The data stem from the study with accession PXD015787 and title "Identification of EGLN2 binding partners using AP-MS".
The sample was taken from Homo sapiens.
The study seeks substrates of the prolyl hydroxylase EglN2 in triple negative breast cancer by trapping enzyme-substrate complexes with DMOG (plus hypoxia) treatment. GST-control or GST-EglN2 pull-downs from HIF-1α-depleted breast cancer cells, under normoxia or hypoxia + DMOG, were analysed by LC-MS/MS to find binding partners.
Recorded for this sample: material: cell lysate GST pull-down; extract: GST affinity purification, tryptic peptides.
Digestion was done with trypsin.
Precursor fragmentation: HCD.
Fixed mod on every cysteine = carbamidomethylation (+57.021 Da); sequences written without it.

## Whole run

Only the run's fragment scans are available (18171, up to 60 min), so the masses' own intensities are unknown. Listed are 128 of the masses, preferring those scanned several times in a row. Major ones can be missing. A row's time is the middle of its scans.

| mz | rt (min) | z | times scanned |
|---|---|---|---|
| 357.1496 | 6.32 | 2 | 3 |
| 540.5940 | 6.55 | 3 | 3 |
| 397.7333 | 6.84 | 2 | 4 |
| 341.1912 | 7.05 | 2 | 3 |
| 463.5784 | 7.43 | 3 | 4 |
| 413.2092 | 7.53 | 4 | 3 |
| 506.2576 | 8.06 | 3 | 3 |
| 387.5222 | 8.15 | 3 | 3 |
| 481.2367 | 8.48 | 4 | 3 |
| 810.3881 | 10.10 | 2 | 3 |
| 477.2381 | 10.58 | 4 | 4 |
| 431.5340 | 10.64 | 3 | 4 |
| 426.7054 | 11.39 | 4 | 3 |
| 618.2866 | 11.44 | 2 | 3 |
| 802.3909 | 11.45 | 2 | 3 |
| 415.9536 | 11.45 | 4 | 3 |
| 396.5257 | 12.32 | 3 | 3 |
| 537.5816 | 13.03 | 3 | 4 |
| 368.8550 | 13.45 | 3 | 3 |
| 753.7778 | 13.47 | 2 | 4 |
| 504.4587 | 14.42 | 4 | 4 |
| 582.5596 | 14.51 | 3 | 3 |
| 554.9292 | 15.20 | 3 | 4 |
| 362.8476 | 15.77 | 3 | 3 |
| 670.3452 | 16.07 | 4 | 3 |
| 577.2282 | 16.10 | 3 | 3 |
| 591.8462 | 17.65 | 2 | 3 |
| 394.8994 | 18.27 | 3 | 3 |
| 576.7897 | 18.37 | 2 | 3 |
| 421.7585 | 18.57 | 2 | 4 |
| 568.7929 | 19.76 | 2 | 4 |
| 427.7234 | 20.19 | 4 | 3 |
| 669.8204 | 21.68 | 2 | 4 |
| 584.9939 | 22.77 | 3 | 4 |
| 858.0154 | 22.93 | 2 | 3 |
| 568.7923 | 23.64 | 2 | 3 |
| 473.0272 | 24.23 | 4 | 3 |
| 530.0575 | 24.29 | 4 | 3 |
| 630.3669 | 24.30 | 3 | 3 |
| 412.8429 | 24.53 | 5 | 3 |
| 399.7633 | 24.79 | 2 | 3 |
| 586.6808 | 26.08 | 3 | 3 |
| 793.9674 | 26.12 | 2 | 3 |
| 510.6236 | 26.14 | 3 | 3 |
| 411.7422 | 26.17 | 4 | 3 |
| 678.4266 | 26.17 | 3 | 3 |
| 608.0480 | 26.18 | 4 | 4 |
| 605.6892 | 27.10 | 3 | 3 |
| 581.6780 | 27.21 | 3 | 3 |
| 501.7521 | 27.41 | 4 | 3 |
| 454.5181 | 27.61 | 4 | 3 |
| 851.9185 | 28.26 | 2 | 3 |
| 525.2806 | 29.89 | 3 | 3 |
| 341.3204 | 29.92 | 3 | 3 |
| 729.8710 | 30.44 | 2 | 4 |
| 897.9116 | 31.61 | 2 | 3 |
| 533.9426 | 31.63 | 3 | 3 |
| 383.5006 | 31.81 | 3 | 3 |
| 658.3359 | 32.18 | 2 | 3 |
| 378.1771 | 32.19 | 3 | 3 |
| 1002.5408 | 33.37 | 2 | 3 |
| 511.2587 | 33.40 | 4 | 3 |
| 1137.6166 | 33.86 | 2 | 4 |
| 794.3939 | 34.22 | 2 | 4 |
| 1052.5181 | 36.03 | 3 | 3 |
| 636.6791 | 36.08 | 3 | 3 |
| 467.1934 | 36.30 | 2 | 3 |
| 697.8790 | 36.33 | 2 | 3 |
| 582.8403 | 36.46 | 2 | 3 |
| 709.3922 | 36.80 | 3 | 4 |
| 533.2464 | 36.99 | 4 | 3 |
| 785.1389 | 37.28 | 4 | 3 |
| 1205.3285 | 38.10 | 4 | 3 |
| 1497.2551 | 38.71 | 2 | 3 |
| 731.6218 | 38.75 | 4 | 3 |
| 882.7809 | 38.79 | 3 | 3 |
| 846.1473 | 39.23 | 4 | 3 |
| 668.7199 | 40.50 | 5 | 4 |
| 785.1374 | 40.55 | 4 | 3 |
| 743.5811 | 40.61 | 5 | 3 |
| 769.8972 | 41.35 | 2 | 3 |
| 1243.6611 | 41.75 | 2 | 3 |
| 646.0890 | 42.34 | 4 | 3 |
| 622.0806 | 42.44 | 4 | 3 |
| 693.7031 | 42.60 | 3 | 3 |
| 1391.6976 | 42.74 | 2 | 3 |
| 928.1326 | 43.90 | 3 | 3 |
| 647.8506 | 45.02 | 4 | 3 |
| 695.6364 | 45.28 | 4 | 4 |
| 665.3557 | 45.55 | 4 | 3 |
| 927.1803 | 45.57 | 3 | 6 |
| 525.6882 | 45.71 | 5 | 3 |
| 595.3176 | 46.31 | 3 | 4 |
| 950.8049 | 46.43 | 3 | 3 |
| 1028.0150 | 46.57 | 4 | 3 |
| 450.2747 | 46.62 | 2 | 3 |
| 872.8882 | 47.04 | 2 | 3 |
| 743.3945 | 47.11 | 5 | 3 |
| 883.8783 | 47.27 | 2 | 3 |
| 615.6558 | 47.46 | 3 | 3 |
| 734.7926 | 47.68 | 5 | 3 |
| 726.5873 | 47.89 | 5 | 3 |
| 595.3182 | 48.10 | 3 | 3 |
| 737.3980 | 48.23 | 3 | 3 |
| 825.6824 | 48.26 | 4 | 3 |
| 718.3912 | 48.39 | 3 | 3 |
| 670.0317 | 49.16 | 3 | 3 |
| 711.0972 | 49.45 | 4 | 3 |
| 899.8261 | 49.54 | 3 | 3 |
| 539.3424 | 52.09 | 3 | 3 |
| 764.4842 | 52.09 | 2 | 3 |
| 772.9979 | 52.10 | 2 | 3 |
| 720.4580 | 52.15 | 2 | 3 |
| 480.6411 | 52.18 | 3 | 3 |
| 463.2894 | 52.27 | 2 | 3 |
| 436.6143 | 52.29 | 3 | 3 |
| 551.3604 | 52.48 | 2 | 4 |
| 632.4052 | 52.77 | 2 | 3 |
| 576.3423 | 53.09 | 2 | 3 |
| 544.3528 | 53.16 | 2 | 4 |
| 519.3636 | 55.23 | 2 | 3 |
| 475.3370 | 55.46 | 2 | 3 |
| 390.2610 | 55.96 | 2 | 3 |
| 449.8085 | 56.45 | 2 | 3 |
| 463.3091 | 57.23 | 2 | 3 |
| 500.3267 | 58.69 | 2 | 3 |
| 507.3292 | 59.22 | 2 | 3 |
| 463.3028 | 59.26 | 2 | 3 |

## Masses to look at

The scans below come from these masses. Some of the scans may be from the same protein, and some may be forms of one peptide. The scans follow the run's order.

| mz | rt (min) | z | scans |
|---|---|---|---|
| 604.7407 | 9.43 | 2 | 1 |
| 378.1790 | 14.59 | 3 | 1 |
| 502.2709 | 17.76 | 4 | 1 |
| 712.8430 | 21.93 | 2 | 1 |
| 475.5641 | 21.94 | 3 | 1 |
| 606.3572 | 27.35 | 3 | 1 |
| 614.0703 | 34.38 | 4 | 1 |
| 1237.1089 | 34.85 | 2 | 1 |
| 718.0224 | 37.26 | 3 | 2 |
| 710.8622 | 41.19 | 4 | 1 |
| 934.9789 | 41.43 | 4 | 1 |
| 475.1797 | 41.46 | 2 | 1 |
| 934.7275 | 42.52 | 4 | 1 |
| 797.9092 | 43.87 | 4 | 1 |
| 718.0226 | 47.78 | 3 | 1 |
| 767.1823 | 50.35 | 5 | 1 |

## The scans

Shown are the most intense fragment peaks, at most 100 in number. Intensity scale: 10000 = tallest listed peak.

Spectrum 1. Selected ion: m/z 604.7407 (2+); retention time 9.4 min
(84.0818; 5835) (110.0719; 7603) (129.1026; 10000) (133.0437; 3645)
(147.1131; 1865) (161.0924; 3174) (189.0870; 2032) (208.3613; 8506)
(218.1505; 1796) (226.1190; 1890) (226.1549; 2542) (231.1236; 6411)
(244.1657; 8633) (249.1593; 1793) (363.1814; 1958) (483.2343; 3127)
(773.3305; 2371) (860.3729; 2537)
Peaks accounted for:
y1 147.11
y2 218.15
y6 773.33
y7 860.37
b2 189.09
y1-H2O 129.10
a2 161.09
K-NH3 immonium 84.08
C(cam) immonium 133.04
Shortlist:
1) TSCSYCTMAK | 99%
Source protein: Glutaredoxin-2, mitochondrial (GLRX2, Q9NS18)

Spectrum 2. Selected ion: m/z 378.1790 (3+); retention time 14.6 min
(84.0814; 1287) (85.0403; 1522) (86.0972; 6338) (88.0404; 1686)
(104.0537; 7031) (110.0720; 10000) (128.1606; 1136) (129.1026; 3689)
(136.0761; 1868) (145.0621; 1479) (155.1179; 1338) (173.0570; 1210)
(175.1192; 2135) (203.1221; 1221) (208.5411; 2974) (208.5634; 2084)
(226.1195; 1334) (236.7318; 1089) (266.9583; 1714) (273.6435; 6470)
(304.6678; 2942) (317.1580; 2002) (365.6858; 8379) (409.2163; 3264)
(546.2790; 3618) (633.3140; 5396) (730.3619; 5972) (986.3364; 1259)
Peaks accounted for:
y1 175.12
y4 546.28
y4 2+ 273.64
y5 633.31
y5 2+ 317.16
L/I immonium 86.10
Shortlist:
1) SEPWSLEER | 75%
2) another sequence or form | 25%
Source protein: Mitochondria-eating protein (SPATA18, Q8TC71), if the peptide is right

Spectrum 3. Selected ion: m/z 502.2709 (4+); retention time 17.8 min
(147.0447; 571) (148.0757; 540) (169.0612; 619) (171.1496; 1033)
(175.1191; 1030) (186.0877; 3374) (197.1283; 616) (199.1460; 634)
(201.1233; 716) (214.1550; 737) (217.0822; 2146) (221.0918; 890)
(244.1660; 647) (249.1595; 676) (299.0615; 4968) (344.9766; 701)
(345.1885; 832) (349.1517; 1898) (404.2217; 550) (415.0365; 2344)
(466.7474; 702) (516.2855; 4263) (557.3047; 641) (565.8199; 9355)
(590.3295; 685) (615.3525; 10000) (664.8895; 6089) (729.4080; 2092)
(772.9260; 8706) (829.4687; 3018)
Peaks accounted for:
y1 175.12
y3 404.22
y5 2+ 345.19
y7 2+ 466.75
y8 2+ 516.29
y9 2+ 565.82
y10 2+ 615.35
y11 2+ 664.89
y12 2+ 729.41
y13 2+ 772.93
y14 2+ 829.47
b2 221.09
b3 349.15
y9-NH3 2+ 557.30
internal VV-CO 171.15
internal GQ 186.09
internal VV 199.15
internal IS 201.12
internal SE 217.08
Shortlist:
1) YGQISEVVVVKDRETQR | 99%
Source protein: Cold-inducible RNA-binding protein (CIRBP, Q14011)

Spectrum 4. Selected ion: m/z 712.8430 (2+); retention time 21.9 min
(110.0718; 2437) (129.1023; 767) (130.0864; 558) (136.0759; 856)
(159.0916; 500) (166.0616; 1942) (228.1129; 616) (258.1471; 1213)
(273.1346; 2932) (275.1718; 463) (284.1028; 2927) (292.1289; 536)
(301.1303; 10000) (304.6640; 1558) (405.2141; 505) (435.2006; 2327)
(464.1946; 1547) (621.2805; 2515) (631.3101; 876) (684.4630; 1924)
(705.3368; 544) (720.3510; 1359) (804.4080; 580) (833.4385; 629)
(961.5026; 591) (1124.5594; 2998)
Peaks accounted for:
y2 275.17
y3 435.20
y4 621.28
y5 720.35
y6 833.44
y7 961.50
y8 1124.56
y9 2+ 631.31
b2 301.13
b3 464.19
b5 705.34
b6 804.41
y1-H2O 129.10
y1-NH3 130.09
y2-NH3 258.15
a2 273.13
internal YQ 292.13
internal YQL 405.21
H immonium 110.07
Y immonium 136.08
W immonium 159.09
Shortlist:
1) YHYQLVWCQK | 99%
Source protein: Beta-galactosidase (lacZ, P00722, Escherichia coli)

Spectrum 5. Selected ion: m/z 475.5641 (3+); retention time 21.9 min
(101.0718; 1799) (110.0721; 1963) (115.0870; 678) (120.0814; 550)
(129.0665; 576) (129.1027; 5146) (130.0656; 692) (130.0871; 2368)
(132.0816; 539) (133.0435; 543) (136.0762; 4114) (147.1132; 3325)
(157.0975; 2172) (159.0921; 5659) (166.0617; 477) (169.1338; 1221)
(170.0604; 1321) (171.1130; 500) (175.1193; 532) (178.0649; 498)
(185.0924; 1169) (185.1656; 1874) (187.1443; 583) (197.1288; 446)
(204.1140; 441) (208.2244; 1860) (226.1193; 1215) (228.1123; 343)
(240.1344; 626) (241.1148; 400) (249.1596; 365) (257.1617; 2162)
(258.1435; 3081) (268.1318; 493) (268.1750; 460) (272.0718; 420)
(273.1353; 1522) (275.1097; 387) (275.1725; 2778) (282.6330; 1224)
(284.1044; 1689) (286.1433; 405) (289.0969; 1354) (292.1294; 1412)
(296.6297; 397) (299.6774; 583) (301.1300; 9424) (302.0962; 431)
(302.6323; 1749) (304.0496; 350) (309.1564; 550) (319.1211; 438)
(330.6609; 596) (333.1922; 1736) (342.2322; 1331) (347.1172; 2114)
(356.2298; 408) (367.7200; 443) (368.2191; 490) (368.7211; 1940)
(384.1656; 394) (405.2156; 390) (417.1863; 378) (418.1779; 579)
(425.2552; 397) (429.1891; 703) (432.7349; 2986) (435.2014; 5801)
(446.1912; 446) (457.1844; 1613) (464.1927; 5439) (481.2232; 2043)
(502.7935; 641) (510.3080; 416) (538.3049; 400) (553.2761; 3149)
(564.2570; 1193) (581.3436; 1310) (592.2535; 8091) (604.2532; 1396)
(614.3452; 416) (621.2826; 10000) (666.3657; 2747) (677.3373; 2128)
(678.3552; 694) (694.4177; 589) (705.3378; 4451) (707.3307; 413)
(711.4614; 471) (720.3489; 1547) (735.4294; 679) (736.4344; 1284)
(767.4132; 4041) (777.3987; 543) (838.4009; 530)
The same neutral mass as scan 4, in a different charge state and at about the same time. Shared peaks include scan 4's b2, b3, b5, y2, y3, y4 and y5.
Peaks accounted for:
y1 147.11
y2 275.17
y3 435.20
y4 621.28
y5 720.35
b2 301.13
b3 464.19
b4 592.25
b4 2+ 296.63
b5 705.34
y1-H2O 129.10
y1-NH3 130.09
y2-H2O 257.16
y2-NH3 258.14
y3-NH3 418.18
y4-NH3 604.25
y4-NH3 2+ 302.63
a2 273.14
a4 564.26
a5 677.34
internal CQ 289.10
internal YQ 292.13
internal WC-CO 319.12
internal WC 347.12
internal YQL 405.22
internal HYQ 429.19
Q immonium 101.07
H immonium 110.07
C(cam) immonium 133.04
Y immonium 136.08
W immonium 159.09
Shortlist:
1) YHYQLVWCQK | 99%
Source protein: Beta-galactosidase (lacZ, P00722, Escherichia coli)

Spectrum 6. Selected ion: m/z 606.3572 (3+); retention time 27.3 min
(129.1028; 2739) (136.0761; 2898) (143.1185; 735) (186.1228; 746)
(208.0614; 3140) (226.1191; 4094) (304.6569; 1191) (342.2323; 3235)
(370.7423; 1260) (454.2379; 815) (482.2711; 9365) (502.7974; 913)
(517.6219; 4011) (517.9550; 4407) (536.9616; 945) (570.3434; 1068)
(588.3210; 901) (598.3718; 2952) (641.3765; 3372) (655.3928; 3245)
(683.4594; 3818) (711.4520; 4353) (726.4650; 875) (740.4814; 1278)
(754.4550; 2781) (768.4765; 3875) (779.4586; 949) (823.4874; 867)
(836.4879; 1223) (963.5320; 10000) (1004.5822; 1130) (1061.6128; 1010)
Peaks accounted for: -
Shortlist: unknown

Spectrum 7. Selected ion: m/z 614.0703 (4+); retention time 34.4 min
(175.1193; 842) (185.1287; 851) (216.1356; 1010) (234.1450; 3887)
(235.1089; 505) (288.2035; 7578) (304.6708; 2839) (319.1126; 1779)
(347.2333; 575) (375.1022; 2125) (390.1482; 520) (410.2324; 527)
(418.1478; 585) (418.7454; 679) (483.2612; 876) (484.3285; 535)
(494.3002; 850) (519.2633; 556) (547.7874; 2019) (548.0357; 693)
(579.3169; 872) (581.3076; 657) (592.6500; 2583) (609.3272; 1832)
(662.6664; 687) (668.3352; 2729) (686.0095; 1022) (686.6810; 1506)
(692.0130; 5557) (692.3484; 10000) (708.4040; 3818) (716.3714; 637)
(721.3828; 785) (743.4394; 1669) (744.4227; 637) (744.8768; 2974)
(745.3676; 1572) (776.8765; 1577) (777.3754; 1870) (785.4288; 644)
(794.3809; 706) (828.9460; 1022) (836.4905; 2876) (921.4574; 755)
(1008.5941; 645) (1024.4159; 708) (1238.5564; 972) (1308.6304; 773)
Peaks accounted for: -
Shortlist: unassigned

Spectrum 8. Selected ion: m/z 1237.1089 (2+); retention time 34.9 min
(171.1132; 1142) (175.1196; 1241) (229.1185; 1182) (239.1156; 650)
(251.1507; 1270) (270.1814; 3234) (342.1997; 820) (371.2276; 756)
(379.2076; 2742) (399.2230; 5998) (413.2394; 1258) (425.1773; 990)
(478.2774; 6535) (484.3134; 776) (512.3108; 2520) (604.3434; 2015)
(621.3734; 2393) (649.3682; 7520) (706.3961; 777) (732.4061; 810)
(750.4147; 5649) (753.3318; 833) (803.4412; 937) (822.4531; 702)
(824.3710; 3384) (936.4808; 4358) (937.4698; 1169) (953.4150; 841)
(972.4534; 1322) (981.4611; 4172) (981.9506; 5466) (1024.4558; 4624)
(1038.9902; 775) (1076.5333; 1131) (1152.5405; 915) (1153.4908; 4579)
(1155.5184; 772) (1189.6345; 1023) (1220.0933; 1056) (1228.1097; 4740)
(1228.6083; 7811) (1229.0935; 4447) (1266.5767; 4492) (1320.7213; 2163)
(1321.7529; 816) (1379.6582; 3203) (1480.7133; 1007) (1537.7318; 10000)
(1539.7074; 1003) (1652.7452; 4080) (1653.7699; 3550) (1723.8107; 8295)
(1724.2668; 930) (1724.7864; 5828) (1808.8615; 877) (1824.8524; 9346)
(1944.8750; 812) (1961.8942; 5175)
Peaks accounted for:
y1 175.12
y3 379.21
y4 478.28
y6 753.33
y7 824.37
y8 953.42
y9 1024.46
y10 1153.49
y11 1266.58
y12 1379.66
y13 1480.71
y14 1537.73
y15 1652.75
y16 1723.81
y17 1824.85
y18 1961.89
y18 2+ 981.46
b2 171.11
b3 270.18
b4 399.22
b5 512.31
b6 649.37
b7 750.41
b9 936.48
b13 1320.72
b21 2+ 1076.53
y18-NH3 1944.88
y18-H2O 2+ 972.45
b7-H2O 732.41
b8-H2O 803.44
b12-H2O 1189.63
b20-H2O 2+ 1038.99
a4 371.23
a5 484.31
a6 621.37
prec-H2O 2+ 1228.11
prec-NH3 2+ 1228.61
internal VE 229.12
internal HT 239.12
internal LH 251.15
internal VEL 342.20
internal HTAD 425.18
Shortlist:
1) AVVELHTADGTLIEAEACDVGFR | 99%
Source protein: Beta-galactosidase (lacZ, P00722, Escherichia coli)

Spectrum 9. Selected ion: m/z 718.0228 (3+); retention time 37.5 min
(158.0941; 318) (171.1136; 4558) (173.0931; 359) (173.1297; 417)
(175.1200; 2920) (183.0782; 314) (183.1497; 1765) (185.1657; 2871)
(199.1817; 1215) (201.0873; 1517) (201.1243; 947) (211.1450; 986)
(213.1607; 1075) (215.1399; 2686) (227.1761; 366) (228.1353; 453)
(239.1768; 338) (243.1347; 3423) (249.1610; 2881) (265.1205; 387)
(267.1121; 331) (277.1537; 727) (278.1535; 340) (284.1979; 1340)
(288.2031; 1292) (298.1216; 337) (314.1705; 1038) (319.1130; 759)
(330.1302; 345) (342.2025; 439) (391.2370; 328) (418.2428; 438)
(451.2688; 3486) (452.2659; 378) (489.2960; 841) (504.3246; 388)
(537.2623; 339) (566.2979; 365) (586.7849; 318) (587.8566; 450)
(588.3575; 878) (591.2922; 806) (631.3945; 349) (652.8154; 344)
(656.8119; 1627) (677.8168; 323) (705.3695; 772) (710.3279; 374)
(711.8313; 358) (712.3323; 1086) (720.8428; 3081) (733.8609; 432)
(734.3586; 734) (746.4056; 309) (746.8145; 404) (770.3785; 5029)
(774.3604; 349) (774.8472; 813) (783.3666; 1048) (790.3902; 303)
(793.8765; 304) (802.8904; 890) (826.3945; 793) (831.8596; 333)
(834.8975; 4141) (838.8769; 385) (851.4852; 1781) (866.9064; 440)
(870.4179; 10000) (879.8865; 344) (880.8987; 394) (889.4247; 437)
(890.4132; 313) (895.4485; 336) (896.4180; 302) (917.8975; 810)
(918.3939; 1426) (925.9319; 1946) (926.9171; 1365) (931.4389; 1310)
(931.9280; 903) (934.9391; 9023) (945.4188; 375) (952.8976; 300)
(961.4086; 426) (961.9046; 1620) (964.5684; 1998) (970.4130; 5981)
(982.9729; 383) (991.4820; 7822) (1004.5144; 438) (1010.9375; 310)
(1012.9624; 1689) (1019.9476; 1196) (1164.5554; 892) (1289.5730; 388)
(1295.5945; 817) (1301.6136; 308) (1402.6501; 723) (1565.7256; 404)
Peaks accounted for:
y1 175.12
y2 288.20
y3 451.27
y4 566.30
y6 2+ 418.24
y9 2+ 591.29
y10 2+ 656.81
y11 2+ 720.84
y12 2+ 770.38
y13 2+ 834.90
y14 2+ 870.42
y15 2+ 934.94
y16 2+ 991.48
b2 171.11
b3 284.20
y1-NH3 158.09
y5-NH3 705.37
y8-NH3 1004.51
y9-NH3 1164.56
y10-NH3 1295.59
y11-H2O 2+ 711.83
y11-NH3 2+ 712.33
y15-H2O 2+ 925.93
y16-NH3 2+ 982.97
internal EA-CO 173.09
internal EA-H2O 183.08
internal VL-CO 185.17
internal EA 201.09
internal VL 213.16
internal LE-CO 215.14
internal VQ 228.14
internal LE 243.13
internal YL-CO 249.16
internal YL 277.15
internal LEA 314.17
internal EAE 330.13
internal VLE 342.20
Shortlist:
1) AVLEAEVQMCGELRDYLR | 99%
Source protein: Beta-galactosidase (lacZ, P00722, Escherichia coli)

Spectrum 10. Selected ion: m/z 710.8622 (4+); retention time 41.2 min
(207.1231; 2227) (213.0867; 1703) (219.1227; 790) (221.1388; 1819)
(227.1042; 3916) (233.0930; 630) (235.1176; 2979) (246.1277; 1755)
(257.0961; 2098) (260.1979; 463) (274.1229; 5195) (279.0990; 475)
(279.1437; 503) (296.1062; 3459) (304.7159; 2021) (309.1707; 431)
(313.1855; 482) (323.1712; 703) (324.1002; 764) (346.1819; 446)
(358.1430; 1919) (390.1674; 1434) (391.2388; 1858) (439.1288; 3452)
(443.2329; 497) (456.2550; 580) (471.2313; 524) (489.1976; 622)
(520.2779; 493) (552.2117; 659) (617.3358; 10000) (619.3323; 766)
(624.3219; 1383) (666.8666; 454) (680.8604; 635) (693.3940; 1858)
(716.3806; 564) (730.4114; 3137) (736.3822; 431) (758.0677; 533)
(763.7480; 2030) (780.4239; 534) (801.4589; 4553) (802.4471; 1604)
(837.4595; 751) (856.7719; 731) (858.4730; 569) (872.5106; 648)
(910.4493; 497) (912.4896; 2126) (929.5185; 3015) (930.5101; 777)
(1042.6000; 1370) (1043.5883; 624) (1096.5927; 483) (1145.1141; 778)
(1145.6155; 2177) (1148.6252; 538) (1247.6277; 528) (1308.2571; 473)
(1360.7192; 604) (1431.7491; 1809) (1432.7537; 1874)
Peaks accounted for:
y2 260.20
y3 391.24
y4 520.28
y5 617.34
y5 2+ 309.17
y6 730.41
y7 801.46
y8 929.52
y9 1042.60
y12 1431.75
y12 2+ 716.38
y13 2+ 780.42
y18 2+ 1096.59
y19 2+ 1145.11
y19 3+ 763.75
b2 274.12
b4 552.21
y8-NH3 912.49
y8-H2O 2+ 456.26
a2 246.13
internal DP 213.09
internal PE 227.10
internal YD 279.10
internal CY-CO 296.11
internal LQA 313.19
internal CY 324.10
internal PEM 358.14
internal PEY 390.17
internal CYD 439.13
internal LPEM 471.23
internal PDFE 489.20
y12 M+1 1432.75
Shortlist:
1) LCYDPDFEKLKPEYLQALPEMLK | 99%
Source protein: Glutathione S-transferase Mu 2 (GSTM2, P28161)

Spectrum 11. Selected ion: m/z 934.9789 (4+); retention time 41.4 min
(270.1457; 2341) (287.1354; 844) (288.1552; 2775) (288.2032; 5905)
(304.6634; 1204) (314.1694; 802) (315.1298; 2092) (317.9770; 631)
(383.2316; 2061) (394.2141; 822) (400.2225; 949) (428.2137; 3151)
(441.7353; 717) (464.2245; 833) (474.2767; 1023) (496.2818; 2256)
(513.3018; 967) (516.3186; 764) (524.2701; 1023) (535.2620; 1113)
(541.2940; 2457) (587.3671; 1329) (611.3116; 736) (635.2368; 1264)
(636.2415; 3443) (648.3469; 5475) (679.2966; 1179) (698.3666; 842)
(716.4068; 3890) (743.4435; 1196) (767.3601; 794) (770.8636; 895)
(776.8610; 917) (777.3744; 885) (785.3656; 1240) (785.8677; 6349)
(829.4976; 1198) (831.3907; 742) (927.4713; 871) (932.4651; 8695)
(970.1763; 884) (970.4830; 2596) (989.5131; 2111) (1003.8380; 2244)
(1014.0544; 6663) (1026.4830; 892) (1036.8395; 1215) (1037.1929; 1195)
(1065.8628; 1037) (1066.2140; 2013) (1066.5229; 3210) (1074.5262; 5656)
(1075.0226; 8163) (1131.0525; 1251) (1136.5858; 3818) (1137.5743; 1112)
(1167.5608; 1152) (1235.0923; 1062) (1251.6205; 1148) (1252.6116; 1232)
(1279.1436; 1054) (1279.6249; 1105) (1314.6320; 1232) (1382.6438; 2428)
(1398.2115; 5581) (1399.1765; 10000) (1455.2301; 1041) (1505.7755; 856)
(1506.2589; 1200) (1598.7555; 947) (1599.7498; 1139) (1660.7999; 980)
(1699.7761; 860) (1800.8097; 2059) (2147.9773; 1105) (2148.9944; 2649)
Peaks accounted for:
y4 474.28
y5 587.37
y6 716.41
y7 829.50
y8 989.51
y9 1136.59
y10 1251.62
y11 1382.64
y13 1598.76
y14 1699.78
y15 1800.81
y18 2+ 1074.53
y19 2+ 1131.05
y21 2+ 1235.09
y25 2+ 1398.21
y25 3+ 932.47
y27 3+ 1003.84
y28 3+ 1036.84
y29 3+ 1065.86
b3 314.17
b4 428.21
b5 541.29
y3-NH3 400.22
b5-NH3 524.27
b6-NH3 611.31
a5 513.30
internal SVT-H2O 270.15
internal SVT 288.16
internal AEN 315.13
internal PAASH 464.22
internal PAASHA 535.26
y18 2+ M+1 1075.02
y13 M+1 1599.75
Shortlist:
1) LAENLSVTLPAASHAIPHLTTSEMDFCIELGNKR picked at isotope +1 | 99%
Source protein: Beta-galactosidase (lacZ, P00722, Escherichia coli)

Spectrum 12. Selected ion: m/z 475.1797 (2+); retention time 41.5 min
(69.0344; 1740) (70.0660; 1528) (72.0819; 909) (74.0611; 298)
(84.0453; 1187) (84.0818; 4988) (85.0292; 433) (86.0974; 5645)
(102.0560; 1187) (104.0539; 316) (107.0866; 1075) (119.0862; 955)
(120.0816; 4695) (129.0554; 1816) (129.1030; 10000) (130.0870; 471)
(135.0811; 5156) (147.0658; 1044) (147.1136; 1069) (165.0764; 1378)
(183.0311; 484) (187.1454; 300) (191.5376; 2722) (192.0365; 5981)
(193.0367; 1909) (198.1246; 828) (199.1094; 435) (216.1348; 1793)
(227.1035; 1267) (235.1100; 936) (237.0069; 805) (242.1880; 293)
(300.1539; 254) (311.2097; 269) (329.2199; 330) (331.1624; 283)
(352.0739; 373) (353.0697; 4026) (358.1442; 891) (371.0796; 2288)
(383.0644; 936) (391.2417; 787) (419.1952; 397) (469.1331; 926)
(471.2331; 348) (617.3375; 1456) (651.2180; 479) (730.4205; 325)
Peaks accounted for: -
Shortlist: not identified

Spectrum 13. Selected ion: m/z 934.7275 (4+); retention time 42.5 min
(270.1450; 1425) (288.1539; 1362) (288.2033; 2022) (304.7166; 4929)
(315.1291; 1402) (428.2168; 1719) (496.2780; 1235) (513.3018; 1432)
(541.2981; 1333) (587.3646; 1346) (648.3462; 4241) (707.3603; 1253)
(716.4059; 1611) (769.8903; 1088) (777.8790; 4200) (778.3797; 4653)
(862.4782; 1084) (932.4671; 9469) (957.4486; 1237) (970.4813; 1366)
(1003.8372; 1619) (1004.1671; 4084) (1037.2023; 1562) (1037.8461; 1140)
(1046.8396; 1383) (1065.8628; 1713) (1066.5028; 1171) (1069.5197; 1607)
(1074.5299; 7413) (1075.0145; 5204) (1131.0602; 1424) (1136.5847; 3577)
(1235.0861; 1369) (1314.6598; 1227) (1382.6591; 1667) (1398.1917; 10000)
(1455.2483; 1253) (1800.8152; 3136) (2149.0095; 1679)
Peaks accounted for:
y5 587.36
y6 716.41
y9 1136.58
y11 1382.66
y15 1800.82
y16 2+ 957.45
y18 2+ 1074.53
y19 2+ 1131.06
y21 2+ 1235.09
y25 2+ 1398.19
y25 3+ 932.47
y27 3+ 1003.84
y29 3+ 1065.86
b4 428.22
b5 541.30
a5 513.30
internal SVT-H2O 270.15
internal SVT 288.15
internal AEN 315.13
y27 3+ M+1 1004.17
Shortlist:
1) LAENLSVTLPAASHAIPHLTTSEMDFCIELGNKR | 90%
Source protein: Beta-galactosidase (lacZ, P00722, Escherichia coli)

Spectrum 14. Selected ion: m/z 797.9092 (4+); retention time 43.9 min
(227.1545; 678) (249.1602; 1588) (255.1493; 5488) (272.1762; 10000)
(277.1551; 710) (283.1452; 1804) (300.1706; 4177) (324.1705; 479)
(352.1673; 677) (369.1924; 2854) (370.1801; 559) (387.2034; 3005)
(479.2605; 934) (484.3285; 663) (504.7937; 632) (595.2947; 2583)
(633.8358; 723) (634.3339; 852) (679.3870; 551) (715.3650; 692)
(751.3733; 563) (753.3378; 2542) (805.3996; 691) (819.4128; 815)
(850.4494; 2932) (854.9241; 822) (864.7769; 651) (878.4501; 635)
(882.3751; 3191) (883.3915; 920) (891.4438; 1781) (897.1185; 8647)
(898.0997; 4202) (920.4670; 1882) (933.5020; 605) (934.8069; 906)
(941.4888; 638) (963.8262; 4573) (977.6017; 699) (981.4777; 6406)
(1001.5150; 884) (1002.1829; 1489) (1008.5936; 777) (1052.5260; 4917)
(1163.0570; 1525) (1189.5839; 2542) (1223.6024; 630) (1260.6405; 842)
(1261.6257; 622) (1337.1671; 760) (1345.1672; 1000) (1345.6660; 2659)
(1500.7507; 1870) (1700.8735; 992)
Peaks accounted for:
y5 479.26
y7 679.39
y9 850.45
y10 981.48
y11 1052.53
y12 1189.58
y12 2+ 595.29
y13 1260.64
y24 3+ 864.78
y25 2+ 1345.17
y25 3+ 897.12
y26 3+ 934.81
y27 3+ 963.83
y28 3+ 1001.52
b2 300.17
b3 387.20
b3-H2O 369.19
a2 272.18
y25 2+ M+1 1345.67
Shortlist:
1) WLSLPGETRPLILCEYAHAMGNSLGGFAK | 90%
Source protein: Beta-galactosidase (lacZ, P00722, Escherichia coli)

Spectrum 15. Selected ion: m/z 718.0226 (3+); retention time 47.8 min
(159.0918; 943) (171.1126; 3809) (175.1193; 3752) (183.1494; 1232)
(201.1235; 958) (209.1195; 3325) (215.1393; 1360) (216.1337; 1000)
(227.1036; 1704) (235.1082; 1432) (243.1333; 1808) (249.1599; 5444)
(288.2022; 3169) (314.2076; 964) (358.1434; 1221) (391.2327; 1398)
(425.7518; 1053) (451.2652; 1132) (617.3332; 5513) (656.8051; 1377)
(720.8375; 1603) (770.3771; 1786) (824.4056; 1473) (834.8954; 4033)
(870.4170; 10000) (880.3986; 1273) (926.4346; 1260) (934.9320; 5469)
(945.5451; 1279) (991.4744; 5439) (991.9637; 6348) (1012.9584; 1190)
Same precursor as scan 9, but 10 min later. Shared peaks include that scan's y3, y10 2+, y11 2+, y12 2+, y13 2+, y14 2+, y15 2+ and y16 2+.
Peaks accounted for:
y1 175.12
y2 288.20
y3 451.27
y10 2+ 656.81
y11 2+ 720.84
y12 2+ 770.38
y13 2+ 834.90
y14 2+ 870.42
y15 2+ 934.93
y16 2+ 991.47
b2 171.11
internal LE-CO 215.14
internal LE 243.13
Shortlist:
1) AVLEAEVQMCGELRDYLR | 99%
Source protein: Beta-galactosidase (lacZ, P00722, Escherichia coli)

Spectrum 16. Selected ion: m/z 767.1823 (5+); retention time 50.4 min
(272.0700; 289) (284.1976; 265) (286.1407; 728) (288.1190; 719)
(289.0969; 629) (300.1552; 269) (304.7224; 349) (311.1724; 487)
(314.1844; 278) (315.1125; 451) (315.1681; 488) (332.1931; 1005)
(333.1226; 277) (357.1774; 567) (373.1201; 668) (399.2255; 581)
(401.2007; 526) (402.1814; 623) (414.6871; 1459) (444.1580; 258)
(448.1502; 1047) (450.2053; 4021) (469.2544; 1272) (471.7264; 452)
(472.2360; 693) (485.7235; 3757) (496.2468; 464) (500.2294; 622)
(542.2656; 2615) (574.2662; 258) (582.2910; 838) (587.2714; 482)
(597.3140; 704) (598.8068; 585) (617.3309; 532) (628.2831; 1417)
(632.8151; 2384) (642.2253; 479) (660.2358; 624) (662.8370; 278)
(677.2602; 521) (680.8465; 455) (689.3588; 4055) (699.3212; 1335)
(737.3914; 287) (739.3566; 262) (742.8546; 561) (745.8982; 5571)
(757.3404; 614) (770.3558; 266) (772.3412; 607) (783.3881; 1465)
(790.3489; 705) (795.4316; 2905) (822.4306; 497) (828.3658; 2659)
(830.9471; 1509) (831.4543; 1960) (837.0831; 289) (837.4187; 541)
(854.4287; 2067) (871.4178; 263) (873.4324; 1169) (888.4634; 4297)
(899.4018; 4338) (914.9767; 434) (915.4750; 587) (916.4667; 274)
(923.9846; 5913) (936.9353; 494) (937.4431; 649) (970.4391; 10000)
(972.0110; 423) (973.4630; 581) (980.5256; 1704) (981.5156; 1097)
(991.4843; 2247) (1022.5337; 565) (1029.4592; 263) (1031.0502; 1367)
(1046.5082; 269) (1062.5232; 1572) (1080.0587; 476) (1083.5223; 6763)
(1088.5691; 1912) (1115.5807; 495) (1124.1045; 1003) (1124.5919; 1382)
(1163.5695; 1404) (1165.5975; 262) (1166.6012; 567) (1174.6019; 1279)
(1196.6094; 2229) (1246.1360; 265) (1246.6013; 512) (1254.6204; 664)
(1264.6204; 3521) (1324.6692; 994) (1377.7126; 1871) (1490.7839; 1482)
Peaks accounted for:
y3 332.19
y4 469.25
y5 597.31
y6 783.39
y7 854.43
y8 991.48
y8 2+ 496.25
y9 1062.52
y10 1163.57
y10 2+ 582.29
y11 1264.62
y11 2+ 632.82
y12 1377.71
y12 2+ 689.36
y13 1490.78
y13 2+ 745.90
y14 2+ 795.43
y15 2+ 830.95
y16 2+ 888.46
y17 2+ 923.98
y18 2+ 980.53
y19 2+ 1031.05
y20 2+ 1088.57
y22 2+ 1174.60
y23 2+ 1254.62
b5 500.23
b6 628.28
b7 699.32
b8 828.37
b8 2+ 414.69
b9 899.40
b9 2+ 450.21
b10 970.44
b10 2+ 485.72
b11 1083.52
b11 2+ 542.27
b12 1196.61
b12 2+ 598.81
b13 1324.67
b13 2+ 662.84
b14 2+ 742.85
b18 2+ 936.94
y3-H2O 314.18
y3-NH3 315.17
y11-H2O 1246.60
y12-NH3 2+ 680.85
y13-NH3 2+ 737.39
y15-NH3 2+ 822.43
y17-H2O 2+ 914.98
y17-NH3 2+ 915.48
y18-NH3 2+ 972.01
y19-NH3 2+ 1022.53
y20-NH3 2+ 1080.06
y22-H2O 2+ 1165.60
internal AVL 284.20
internal DAV 286.14
internal TAD 288.12
internal QC 289.10
internal LAD 300.16
internal CTA-H2O 315.11
internal CTA 333.12
internal ADAV 357.18
internal DAVL 399.23
internal ADTL 401.20
internal LQC 402.18
internal CTAD 448.15
y15 2+ M+1 831.45
b18 2+ M+1 937.44
Shortlist:
1) AAGHYQAEAALLQCTADTLADAVLITTAHAWQHQGK | 99%
Source protein: Beta-galactosidase (lacZ, P00722, Escherichia coli)

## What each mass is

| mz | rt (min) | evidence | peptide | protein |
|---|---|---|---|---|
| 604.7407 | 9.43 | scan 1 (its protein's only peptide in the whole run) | TSCSYCTMAK | GLRX2 (rests on one peptide) |
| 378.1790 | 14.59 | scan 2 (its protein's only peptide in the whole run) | SEPWSLEER (uncertain) | SPATA18, if the peptide is right (rests on one peptide) |
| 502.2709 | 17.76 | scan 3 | YGQISEVVVVKDRETQR | CIRBP |
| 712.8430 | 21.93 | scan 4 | YHYQLVWCQK | lacZ |
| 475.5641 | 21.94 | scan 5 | YHYQLVWCQK | lacZ |
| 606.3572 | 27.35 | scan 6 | no label | - |
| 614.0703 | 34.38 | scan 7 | no label | - |
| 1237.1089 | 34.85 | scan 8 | AVVELHTADGTLIEAEACDVGFR | lacZ |
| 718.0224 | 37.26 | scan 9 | AVLEAEVQMCGELRDYLR | lacZ |
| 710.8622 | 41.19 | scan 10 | LCYDPDFEKLKPEYLQALPEMLK | GSTM2 |
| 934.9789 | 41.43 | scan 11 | LAENLSVTLPAASHAIPHLTTSEMDFCIELGNKR picked at isotope +1 | lacZ |
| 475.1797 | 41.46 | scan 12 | no label | - |
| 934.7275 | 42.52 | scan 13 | LAENLSVTLPAASHAIPHLTTSEMDFCIELGNKR | lacZ |
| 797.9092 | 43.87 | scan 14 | WLSLPGETRPLILCEYAHAMGNSLGGFAK | lacZ |
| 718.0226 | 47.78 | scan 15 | AVLEAEVQMCGELRDYLR | lacZ |
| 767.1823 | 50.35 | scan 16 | AAGHYQAEAALLQCTADTLADAVLITTAHAWQHQGK | lacZ |

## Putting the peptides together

- Scans 4, 5, 8, 9, 11, 13, 14, 15 and 16: 6 peptides of Beta-galactosidase (lacZ, P00722, Escherichia coli). These scans cover residues 239-256, 312-334, 524-552, 723-756, 813-848 and 1015-1024 of its 1024 residues.